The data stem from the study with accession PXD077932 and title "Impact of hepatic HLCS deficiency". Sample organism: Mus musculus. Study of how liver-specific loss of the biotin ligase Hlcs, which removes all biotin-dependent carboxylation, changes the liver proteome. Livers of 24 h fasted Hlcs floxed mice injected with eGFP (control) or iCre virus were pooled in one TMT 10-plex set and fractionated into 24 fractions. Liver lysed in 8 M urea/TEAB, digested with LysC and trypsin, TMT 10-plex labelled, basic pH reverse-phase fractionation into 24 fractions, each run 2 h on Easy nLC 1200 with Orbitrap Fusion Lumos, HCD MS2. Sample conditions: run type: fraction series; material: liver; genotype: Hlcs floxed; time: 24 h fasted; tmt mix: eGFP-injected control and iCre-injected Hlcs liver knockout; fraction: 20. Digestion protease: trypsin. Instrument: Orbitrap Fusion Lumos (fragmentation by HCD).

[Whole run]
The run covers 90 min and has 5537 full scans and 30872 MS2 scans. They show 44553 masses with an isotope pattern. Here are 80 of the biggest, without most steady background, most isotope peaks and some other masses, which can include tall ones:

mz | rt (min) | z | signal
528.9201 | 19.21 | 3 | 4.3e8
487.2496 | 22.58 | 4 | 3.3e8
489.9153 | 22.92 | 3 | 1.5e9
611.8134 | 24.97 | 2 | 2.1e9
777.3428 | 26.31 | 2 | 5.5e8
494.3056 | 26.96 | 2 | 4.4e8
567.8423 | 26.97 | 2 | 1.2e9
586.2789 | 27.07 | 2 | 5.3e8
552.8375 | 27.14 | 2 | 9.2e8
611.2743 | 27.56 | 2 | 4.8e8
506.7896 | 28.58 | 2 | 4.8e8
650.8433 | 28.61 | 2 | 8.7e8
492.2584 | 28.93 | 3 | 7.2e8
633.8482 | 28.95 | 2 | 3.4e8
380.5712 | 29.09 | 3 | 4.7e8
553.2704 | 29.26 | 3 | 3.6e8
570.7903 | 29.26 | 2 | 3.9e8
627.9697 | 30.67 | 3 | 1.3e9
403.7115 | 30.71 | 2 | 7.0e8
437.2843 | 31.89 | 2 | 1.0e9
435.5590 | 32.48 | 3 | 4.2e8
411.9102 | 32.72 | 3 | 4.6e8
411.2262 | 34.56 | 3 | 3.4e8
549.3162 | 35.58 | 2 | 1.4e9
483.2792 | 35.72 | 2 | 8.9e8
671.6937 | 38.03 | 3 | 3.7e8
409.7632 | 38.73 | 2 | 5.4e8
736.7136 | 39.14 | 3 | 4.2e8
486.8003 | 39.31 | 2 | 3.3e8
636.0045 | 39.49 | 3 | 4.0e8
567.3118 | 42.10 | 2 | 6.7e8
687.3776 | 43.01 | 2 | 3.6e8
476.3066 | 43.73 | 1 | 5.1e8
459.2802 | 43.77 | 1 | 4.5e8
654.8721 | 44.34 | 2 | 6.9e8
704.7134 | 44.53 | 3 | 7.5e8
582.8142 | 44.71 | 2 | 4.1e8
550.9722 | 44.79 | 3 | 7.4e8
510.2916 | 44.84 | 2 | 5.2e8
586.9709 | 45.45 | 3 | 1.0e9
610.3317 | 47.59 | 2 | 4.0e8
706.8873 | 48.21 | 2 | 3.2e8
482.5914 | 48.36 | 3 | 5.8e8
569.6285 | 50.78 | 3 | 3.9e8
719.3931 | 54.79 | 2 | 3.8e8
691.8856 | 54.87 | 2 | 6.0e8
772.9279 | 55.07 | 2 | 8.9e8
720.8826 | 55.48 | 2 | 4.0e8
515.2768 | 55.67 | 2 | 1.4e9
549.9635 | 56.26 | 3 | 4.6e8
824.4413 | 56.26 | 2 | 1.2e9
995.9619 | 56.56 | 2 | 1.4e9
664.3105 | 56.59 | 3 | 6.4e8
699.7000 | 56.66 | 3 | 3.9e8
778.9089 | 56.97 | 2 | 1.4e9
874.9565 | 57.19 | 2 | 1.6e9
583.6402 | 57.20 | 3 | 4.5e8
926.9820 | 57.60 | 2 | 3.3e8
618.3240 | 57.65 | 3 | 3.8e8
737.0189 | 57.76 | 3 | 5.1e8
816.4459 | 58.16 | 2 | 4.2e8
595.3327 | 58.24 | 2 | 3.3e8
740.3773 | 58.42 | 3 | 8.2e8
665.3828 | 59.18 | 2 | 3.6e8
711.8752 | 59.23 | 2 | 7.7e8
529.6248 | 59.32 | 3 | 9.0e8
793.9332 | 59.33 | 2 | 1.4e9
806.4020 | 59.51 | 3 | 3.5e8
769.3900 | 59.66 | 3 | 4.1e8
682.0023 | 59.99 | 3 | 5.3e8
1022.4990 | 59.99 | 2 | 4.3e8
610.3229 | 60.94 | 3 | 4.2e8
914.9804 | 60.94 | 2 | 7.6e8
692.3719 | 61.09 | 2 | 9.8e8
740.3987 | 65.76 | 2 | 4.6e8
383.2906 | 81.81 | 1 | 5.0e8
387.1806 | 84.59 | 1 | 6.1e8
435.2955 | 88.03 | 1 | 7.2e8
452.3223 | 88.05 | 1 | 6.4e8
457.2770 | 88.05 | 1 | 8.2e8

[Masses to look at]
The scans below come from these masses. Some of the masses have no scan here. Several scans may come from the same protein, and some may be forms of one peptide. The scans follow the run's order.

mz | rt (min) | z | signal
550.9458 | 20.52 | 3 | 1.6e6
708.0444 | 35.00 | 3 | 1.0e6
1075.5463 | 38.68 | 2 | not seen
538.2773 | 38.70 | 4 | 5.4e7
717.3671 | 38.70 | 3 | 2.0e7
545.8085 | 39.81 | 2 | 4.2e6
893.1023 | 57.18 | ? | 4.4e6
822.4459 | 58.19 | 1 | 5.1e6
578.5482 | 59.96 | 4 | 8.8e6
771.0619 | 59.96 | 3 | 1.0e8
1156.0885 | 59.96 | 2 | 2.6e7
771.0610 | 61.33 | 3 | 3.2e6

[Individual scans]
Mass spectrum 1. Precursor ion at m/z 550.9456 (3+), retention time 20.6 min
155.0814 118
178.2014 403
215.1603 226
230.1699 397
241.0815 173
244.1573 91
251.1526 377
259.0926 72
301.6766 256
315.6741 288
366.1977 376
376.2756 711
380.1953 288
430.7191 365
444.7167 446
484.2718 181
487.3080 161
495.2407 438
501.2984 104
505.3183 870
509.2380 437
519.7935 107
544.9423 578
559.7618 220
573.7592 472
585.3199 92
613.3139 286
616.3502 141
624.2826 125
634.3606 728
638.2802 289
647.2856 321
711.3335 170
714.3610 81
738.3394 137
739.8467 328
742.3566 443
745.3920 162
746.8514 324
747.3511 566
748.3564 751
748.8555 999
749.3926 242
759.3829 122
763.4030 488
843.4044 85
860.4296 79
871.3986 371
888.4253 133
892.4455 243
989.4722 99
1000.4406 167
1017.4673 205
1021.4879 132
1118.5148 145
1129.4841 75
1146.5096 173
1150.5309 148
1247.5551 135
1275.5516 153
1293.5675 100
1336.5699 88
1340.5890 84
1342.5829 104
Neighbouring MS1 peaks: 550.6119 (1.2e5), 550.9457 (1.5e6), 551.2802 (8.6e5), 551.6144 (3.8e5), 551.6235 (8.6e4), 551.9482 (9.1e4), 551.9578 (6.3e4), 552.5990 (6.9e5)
Fragment annotation: y1+ (376.2756), y2+ (505.3183), y3+ (634.3606), y4+ (763.4030), y5+ (892.4455), y6+ (1021.4879), y7+ (1150.5309), b2+ (501.2984), b2++ (251.1526), b3++ (315.6741), b4+ (759.3829), b4++ (380.1953), b5+ (888.4253), b5++ (444.7167), b6+ (1017.4673), b6++ (509.2380), b7+ (1146.5096), b7++ (573.7592), b8+ (1275.5516), b8++ (638.2802), y2-H2O+ (487.3080), y2-H2O++ (244.1573), y3-H2O+ (616.3502), y4-H2O+ (745.3920), y8-H2O+ (1247.5551), y8-H2O++ (624.2826), b2-NH3+ (484.2718), b3-NH3+ (613.3139), b4-NH3+ (742.3566), b5-NH3+ (871.3986), b6-NH3+ (1000.4406), b7-NH3+ (1129.4841), a5+ (860.4296), a6+ (989.4722), a7+ (1118.5148), prec-H2O+++ (544.9423), internal EE-H2O (241.0815), internal EE (259.0926), cleaved tag (230.1699)
ID: (+229.16)-RDEEEEEEK(+229.16), 99%

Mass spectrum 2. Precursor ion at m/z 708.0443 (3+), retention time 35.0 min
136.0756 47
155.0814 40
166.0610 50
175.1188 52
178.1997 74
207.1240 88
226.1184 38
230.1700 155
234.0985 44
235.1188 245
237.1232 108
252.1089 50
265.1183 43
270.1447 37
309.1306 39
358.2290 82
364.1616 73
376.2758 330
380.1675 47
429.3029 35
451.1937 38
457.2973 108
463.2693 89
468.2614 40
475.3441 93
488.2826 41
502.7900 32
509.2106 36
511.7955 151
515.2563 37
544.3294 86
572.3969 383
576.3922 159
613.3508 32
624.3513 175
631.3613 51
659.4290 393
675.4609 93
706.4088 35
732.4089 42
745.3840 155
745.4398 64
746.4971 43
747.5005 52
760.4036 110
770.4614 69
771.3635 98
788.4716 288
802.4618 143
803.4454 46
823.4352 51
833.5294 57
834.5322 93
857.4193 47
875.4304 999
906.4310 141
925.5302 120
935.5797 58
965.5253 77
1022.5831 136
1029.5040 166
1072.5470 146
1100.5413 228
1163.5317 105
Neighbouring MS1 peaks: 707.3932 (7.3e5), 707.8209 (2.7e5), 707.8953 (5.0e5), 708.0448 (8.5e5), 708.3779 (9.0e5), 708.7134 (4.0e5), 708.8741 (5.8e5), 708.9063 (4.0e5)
Fragment annotation: y1+ (376.2758), y2+ (475.3441), y3+ (572.3969), y4+ (659.4290), y5+ (788.4716), y6+ (925.5302), y6++ (463.2693), y7+ (1022.5831), y7++ (511.7955), y10++ (624.3513), b2+ (358.2290), b3+ (457.2973), b4+ (544.3294), b5+ (631.3613), b6+ (760.4036), b7+ (875.4304), b9+ (1029.5040), b10+ (1100.5413), y5-H2O+ (770.4614), y7-H2O++ (502.7900), b5-H2O+ (613.3508), b7-H2O+ (857.4193), a3+ (429.3029), a6+ (732.4089), a10+ (1072.5470), internal PG (155.0814), internal PH-CO (207.1240), internal PGA (226.1184), internal PH (235.1188), internal PHE (364.1616), internal PHES (451.1937), cleaved tag (230.1700)
ID: (+229.16)-GAVSSEDPGAPHESPVK(+229.16), 99%

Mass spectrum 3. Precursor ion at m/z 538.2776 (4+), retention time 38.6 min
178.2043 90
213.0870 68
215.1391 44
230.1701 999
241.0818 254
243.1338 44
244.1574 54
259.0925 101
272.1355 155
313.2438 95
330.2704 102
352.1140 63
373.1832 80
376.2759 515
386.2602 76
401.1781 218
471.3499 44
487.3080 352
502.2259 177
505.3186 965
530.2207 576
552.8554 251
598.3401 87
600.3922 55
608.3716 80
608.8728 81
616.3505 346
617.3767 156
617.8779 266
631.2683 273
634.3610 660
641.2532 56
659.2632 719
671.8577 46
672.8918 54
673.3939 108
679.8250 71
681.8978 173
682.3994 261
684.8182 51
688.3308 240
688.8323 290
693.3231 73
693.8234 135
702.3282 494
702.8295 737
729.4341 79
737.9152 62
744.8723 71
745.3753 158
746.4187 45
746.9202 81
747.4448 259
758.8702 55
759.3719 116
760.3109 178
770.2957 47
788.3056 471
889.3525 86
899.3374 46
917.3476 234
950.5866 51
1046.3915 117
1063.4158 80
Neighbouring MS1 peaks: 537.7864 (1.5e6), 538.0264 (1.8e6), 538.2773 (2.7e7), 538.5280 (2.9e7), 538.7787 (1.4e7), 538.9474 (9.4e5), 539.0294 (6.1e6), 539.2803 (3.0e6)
Compared with scan 1, the neutral mass is about 499.27 Da heavier. Shared peaks include that scan's y1+, y2+ and y3+. Moved by the same mass, divided by the ion's charge: scan 1's b6++ to 758.8702 (b10++ here).
Fragment annotation: y1+ (376.2759), y2+ (505.3186), y3+ (634.3610), y4+ (747.4448), y5++ (552.8554), y6++ (617.3767), y7++ (681.8978), y8++ (746.4187), b2+ (272.1355), b3+ (401.1781), b4+ (530.2207), b5+ (659.2632), b6+ (788.3056), b7+ (917.3476), b8+ (1046.3915), b9++ (702.3282), b10++ (758.8702), y2-H2O+ (487.3080), y2-H2O++ (244.1574), y3-H2O+ (616.3505), y4-H2O+ (729.4341), y6-H2O++ (608.3716), y7-H2O++ (672.8918), b5-H2O+ (641.2532), b6-H2O+ (770.2957), b7-H2O+ (899.3374), b9-H2O++ (693.3231), a3+ (373.1832), a4+ (502.2259), a5+ (631.2683), a6+ (760.3109), a7+ (889.3525), internal LE-CO (215.1391), internal EE-H2O (241.0818), internal LE (243.1338), internal EE (259.0925), internal K(+229.16)L (471.3499), internal EK(+229.16)L (600.3922), cleaved tag (230.1701), y6-H2O++ 13C (608.8728), y7++ 13C (682.3994), b9++ 13C (702.8295), y8++ 13C (746.9202)
ID: RDEEEEEEK(+229.16)LEEK(+229.16), 99%

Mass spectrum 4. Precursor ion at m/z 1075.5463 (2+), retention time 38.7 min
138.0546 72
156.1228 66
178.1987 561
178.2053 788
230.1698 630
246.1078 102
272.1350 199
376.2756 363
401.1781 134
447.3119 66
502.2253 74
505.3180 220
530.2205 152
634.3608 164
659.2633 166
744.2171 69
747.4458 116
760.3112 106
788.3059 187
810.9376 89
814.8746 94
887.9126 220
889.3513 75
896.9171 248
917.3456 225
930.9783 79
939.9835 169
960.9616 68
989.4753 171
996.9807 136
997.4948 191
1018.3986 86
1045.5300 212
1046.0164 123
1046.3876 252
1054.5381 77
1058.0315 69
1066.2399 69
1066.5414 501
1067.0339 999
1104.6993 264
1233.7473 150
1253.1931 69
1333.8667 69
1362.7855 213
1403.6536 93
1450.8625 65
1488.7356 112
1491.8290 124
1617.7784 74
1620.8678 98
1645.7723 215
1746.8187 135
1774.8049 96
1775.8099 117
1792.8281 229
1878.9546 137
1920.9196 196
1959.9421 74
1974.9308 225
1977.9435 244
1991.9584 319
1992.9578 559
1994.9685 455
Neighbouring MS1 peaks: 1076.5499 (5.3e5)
Same neutral mass as scan 3, in a different charge state and at about the same time. Recurring here: that scan's b5+, b6+, b7+, b8+, y1+, y2+, y3+ and y4+.
Fragment annotation: y1+ (376.2756), y2+ (505.3180), y3+ (634.3608), y4+ (747.4458), y5+ (1104.6993), y6+ (1233.7473), y7+ (1362.7855), y8+ (1491.8290), y9+ (1620.8678), y9++ (810.9376), y11+ (1878.9546), y11++ (939.9835), y12++ (997.4948), b2+ (272.1350), b3+ (401.1781), b4+ (530.2205), b5+ (659.2633), b6+ (788.3059), b7+ (917.3456), b8+ (1046.3876), b9+ (1403.6536), b11+ (1645.7723), b12+ (1774.8049), b12++ (887.9126), y11-H2O++ (930.9783), b11-NH3++ (814.8746), a4+ (502.2253), a6+ (760.3112), a7+ (889.3513), a8+ (1018.3986), a11+ (1617.7784), a12+ (1746.8187), prec-H2O++ (1066.5414), prec-NH3++ (1067.0339), cleaved tag (230.1698), b12+ 13C (1775.8099)
ID: RDEEEEEEK(+229.16)LEEK(+229.16), 99%

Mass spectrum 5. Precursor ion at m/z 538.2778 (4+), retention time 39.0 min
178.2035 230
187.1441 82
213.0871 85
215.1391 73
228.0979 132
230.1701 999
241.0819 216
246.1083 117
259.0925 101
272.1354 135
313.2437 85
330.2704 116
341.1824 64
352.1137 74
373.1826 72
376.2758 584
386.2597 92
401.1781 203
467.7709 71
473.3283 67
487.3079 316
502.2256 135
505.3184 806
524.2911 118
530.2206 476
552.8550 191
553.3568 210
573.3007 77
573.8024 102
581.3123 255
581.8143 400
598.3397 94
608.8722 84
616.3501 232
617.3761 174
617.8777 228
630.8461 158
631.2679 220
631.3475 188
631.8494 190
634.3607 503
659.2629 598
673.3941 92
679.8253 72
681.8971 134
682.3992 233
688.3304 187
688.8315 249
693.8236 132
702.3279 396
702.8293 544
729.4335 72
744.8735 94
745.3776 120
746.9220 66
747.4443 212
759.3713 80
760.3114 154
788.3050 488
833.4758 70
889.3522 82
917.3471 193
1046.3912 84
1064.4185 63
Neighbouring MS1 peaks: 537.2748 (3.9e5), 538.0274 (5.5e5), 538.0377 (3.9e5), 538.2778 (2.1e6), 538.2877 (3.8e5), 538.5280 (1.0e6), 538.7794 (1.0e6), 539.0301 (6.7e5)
The same precursor as scan 3 and at about the same time. Shared peaks include scan 3's b9++, y1+, y2+, y3+, y4+, y5++, y6++ and y7++.
Fragment annotation: y1+ (376.2758), y2+ (505.3184), y3+ (634.3607), y4+ (747.4443), y5++ (552.8550), y6++ (617.3761), y7++ (681.8971), b2+ (272.1354), b3+ (401.1781), b4+ (530.2206), b5+ (659.2629), b6+ (788.3050), b7+ (917.3471), b8+ (1046.3912), b9++ (702.3279), y2-H2O+ (487.3079), y3-H2O+ (616.3501), y4-H2O+ (729.4335), a3+ (373.1826), a4+ (502.2256), a5+ (631.2679), a6+ (760.3114), a7+ (889.3522), internal EE-H2O (241.0819), internal EE (259.0925), cleaved tag (230.1701), y5++ 13C (553.3568), y6++ 13C (617.8777), b9++ 13C (702.8293)
ID: RDEEEEEEK(+229.16)LEEK(+229.16), 99%

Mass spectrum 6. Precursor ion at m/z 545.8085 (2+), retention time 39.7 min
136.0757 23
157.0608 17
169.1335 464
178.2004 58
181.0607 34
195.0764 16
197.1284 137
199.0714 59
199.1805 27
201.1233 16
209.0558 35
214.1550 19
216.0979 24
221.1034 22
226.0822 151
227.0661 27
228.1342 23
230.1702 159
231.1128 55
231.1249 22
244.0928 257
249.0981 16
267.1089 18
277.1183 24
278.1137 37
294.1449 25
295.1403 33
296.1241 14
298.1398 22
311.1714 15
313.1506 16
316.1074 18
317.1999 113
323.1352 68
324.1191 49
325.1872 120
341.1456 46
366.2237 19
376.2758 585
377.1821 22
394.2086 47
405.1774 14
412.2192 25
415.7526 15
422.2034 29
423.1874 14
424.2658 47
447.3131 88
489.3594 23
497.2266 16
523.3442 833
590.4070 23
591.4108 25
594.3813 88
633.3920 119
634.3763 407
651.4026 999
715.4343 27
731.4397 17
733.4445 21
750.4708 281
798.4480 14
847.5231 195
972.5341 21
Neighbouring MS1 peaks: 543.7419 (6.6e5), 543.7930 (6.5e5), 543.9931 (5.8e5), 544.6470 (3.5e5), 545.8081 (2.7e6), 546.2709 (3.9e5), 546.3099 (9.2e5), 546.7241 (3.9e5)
Fragment annotation: y1+ (376.2758), y2+ (523.3442), y3+ (651.4026), y4+ (750.4708), y5+ (847.5231), y5++ (424.2658), b2+ (244.0928), b3+ (341.1456), y3-H2O+ (633.3920), y3-NH3+ (634.3763), y4-NH3+ (733.4445), y5-NH3++ (415.7526), b2-H2O+ (226.0822), b2-NH3+ (227.0661), b3-H2O+ (323.1352), b3-NH3+ (324.1191), b4-H2O+ (422.2034), b4-NH3+ (423.1874), a2+ (216.0979), a3+ (313.1506), internal PV-CO (169.1335), internal PV (197.1284), internal VQ (228.1342), internal NPV (311.1714), internal PVQ (325.1872), cleaved tag (230.1702)
ID: ENPVQFK(+229.16), 99%

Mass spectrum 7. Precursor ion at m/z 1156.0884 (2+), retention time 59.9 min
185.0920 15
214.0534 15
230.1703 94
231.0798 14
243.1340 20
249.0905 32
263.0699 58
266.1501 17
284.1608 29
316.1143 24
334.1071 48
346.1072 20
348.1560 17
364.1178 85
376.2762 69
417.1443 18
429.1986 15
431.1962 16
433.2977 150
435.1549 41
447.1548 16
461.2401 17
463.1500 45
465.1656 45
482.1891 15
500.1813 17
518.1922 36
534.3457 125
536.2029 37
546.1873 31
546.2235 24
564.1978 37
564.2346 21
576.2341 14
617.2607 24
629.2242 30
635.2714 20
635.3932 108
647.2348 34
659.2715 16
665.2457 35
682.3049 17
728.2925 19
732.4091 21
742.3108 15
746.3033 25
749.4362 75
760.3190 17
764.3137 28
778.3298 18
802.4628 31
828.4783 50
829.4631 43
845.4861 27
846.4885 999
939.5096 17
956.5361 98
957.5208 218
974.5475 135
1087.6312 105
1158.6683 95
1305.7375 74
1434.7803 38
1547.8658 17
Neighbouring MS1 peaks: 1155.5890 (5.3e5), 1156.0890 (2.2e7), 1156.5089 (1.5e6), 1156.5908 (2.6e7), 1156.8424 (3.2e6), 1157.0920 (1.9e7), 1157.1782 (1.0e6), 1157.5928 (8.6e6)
Fragment annotation: y1+ (376.2762), y2+ (433.2977), y3+ (534.3457), y4+ (635.3932), y5+ (749.4362), y6+ (846.4885), y7+ (974.5475), y8+ (1087.6312), y9+ (1158.6683), y10+ (1305.7375), y11+ (1434.7803), y12+ (1547.8658), b5+ (564.2346), b6+ (635.2714), b7+ (764.3137), y5-NH3+ (732.4091), y6-H2O+ (828.4783), y6-NH3+ (829.4631), y7-H2O+ (956.5361), y7-NH3+ (957.5208), b3-H2O+ (284.1608), b4-H2O+ (431.1962), b5-H2O+ (546.2235), b6-H2O+ (617.2607), b7-H2O+ (746.3033), internal TM(+15.99)-H2O (231.0798), internal EL (243.1340), internal TM(+15.99) (249.0905), internal M(+15.99)D (263.0699), internal DAE (316.1143), internal M(+15.99)DA (334.1071), internal TM(+15.99)D-H2O (346.1072), internal EFA (348.1560), internal TM(+15.99)D (364.1178), internal DAEL (429.1986), internal TM(+15.99)DA (435.1549), internal LEFA (461.2401), internal M(+15.99)DAE (463.1500), internal TTM(+15.99)D (465.1656), cleaved tag (230.1703)
ID: VTTM(+15.99)DAELEFAIQPNTTGK(+229.16), 99%

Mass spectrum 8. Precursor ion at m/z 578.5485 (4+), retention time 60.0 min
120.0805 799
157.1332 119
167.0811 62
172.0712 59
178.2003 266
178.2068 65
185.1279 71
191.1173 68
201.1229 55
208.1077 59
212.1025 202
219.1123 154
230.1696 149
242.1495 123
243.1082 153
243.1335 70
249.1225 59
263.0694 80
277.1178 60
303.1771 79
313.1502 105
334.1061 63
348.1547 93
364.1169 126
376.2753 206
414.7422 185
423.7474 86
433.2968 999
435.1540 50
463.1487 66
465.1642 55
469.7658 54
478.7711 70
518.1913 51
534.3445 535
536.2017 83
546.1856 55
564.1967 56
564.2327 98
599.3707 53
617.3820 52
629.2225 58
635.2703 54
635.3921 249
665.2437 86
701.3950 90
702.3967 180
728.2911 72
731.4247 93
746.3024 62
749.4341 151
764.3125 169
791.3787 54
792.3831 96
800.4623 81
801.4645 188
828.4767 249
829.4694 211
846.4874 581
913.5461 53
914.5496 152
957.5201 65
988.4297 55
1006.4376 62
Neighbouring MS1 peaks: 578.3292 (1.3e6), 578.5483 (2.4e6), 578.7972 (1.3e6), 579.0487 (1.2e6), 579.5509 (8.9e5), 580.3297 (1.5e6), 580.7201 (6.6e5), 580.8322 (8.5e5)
The same neutral mass as scan 7, in a different charge state and at about the same time. The peaks in common include scan 7's b6+, b7+, y1+, y2+, y3+, y4+, y5+ and y6+.
Fragment annotation: y1+ (376.2753), y2+ (433.2968), y3+ (534.3445), y4+ (635.3921), y5+ (749.4341), y6+ (846.4874), y6++ (423.7474), b2+ (201.1229), b5+ (564.2327), b6+ (635.2703), b7+ (764.3125), b9+ (1006.4376), y4-H2O+ (617.3820), y5-H2O+ (731.4247), y6-H2O+ (828.4767), y6-H2O++ (414.7422), y7-NH3+ (957.5201), y7-H2O++ (478.7711), b7-H2O+ (746.3024), b9-H2O+ (988.4297), internal AI-CO (157.1332), internal AI (185.1279), internal FA-CO (191.1173), internal PN (212.1025), internal FA (219.1123), internal IQ (242.1495), internal EL (243.1335), internal EF-CO (249.1225), internal M(+15.99)D (263.0694), internal EF (277.1178), internal PNT (313.1502), internal M(+15.99)DA (334.1061), internal EFA (348.1547), internal TM(+15.99)D (364.1169), internal TM(+15.99)DA (435.1540), internal M(+15.99)DAE (463.1487), internal TTM(+15.99)D (465.1642), Imm-F (120.0805), cleaved tag (230.1696)
ID: VTTM(+15.99)DAELEFAIQPNTTGK(+229.16), 99%

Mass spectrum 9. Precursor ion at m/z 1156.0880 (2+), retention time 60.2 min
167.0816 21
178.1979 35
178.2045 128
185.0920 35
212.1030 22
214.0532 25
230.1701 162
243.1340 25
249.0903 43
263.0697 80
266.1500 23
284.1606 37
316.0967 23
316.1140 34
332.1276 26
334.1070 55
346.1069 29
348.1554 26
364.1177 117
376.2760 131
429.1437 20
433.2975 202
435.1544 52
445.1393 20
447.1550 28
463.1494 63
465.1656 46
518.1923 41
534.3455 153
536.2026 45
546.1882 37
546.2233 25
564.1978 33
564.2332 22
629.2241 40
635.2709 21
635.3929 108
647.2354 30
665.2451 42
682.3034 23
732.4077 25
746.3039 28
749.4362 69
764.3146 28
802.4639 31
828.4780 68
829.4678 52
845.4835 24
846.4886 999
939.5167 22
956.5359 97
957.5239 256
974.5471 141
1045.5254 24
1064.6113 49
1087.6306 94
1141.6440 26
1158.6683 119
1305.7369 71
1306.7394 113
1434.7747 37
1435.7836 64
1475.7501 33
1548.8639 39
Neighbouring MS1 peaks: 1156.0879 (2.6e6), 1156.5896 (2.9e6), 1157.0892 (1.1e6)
The same precursor as scan 7 and at about the same time. Shared peaks include scan 7's y4+, y5+, y6+, y7+, y8+, y9+, y10+ and y11+.
Fragment annotation: y1+ (376.2760), y2+ (433.2975), y3+ (534.3455), y4+ (635.3929), y5+ (749.4362), y6+ (846.4886), y7+ (974.5471), y8+ (1087.6306), y9+ (1158.6683), y10+ (1305.7369), y11+ (1434.7747), b5+ (564.2332), b6+ (635.2709), b7+ (764.3146), y5-NH3+ (732.4077), y6-H2O+ (828.4780), y6-NH3+ (829.4678), y7-H2O+ (956.5359), y7-NH3+ (957.5239), y9-NH3+ (1141.6440), b3-H2O+ (284.1606), b5-H2O+ (546.2233), b7-H2O+ (746.3039), internal PN (212.1030), internal EL (243.1340), internal TM(+15.99) (249.0903), internal M(+15.99)D (263.0697), internal DAE (316.1140), internal M(+15.99)DA (334.1070), internal TM(+15.99)D-H2O (346.1069), internal EFA (348.1554), internal TM(+15.99)D (364.1177), internal TM(+15.99)DA (435.1544), internal M(+15.99)DAE (463.1494), internal TTM(+15.99)D (465.1656), cleaved tag (230.1701), y11+ 13C (1435.7836)
ID: VTTM(+15.99)DAELEFAIQPNTTGK(+229.16), 99%

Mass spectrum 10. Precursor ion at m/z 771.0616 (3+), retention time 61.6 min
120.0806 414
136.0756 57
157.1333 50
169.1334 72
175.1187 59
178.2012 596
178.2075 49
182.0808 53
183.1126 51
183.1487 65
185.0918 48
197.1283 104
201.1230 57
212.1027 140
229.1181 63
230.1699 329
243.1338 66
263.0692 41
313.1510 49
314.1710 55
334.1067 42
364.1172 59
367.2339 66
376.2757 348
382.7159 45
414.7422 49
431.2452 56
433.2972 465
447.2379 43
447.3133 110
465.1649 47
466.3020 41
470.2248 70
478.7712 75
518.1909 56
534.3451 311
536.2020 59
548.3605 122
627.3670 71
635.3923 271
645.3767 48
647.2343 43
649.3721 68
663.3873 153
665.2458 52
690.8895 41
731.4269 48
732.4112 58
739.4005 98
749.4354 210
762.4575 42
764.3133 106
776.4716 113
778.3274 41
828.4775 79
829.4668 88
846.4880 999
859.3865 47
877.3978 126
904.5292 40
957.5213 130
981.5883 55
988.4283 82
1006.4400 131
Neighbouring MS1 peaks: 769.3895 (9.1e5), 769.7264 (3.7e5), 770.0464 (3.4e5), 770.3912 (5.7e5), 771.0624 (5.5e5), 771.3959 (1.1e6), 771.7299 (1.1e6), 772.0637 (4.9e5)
The same neutral mass as scan 7, in a different charge state, but 2 min later. Shared peaks include that scan's b7+, y1+, y2+, y3+, y4+, y5+ and y6+.
Fragment annotation: y1+ (376.2757), y2+ (433.2972), y3+ (534.3451), y4+ (635.3923), y5+ (749.4354), y6+ (846.4880), b2+ (201.1230), b7+ (764.3133), b8+ (877.3978), b9+ (1006.4400), y5-H2O+ (731.4269), y5-NH3+ (732.4112), y6-H2O+ (828.4775), y6-NH3+ (829.4668), y6-H2O++ (414.7422), y7-NH3+ (957.5213), y7-H2O++ (478.7712), b2-H2O+ (183.1126), b8-H2O+ (859.3865), b9-H2O+ (988.4283), internal PN (212.1027), internal EL (243.1338), internal M(+15.99)D (263.0692), internal PNT (313.1510), internal AEL (314.1710), internal M(+15.99)DA (334.1067), internal TM(+15.99)D (364.1172), internal TTM(+15.99)D (465.1649), Imm-F (120.0806), cleaved tag (230.1699)
ID: VTTM(+15.99)DAELEFAIQPNTTGK(+229.16), 99%

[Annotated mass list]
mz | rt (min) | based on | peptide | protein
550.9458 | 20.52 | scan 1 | (+229.16)-RDEEEEEEK(+229.16) | Canx
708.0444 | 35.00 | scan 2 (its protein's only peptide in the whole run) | (+229.16)-GAVSSEDPGAPHESPVK(+229.16) | Tacc2 (rests on one peptide)
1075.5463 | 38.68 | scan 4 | RDEEEEEEK(+229.16)LEEK(+229.16) | Canx
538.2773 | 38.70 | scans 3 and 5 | RDEEEEEEK(+229.16)LEEK(+229.16) | Canx
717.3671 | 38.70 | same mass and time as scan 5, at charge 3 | RDEEEEEEK(+229.16)LEEK(+229.16) | Canx
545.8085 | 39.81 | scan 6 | ENPVQFK(+229.16) | Ezr
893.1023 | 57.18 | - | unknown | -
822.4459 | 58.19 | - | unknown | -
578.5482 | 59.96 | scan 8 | VTTM(+15.99)DAELEFAIQPNTTGK(+229.16) | Ezr (or a close relative)
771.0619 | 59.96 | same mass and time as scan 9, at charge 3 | VTTM(+15.99)DAELEFAIQPNTTGK(+229.16) | Ezr (or a close relative)
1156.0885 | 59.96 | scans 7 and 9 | VTTM(+15.99)DAELEFAIQPNTTGK(+229.16) | Ezr (or a close relative)
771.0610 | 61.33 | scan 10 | VTTM(+15.99)DAELEFAIQPNTTGK(+229.16) | Ezr (or a close relative)

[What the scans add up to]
- Scans 1, 3, 4 and 5: 2 peptides of Calnexin (Canx, P35564). These scans cover residues 538-550 of its 591 residues.
- Scans 6, 7, 8, 9 and 10: 2 peptides of Ezrin (Ezr, P26040). These scans cover residues 9-27 and 73-79 of its 586 residues. 1 of the peptides could also come from a close relative.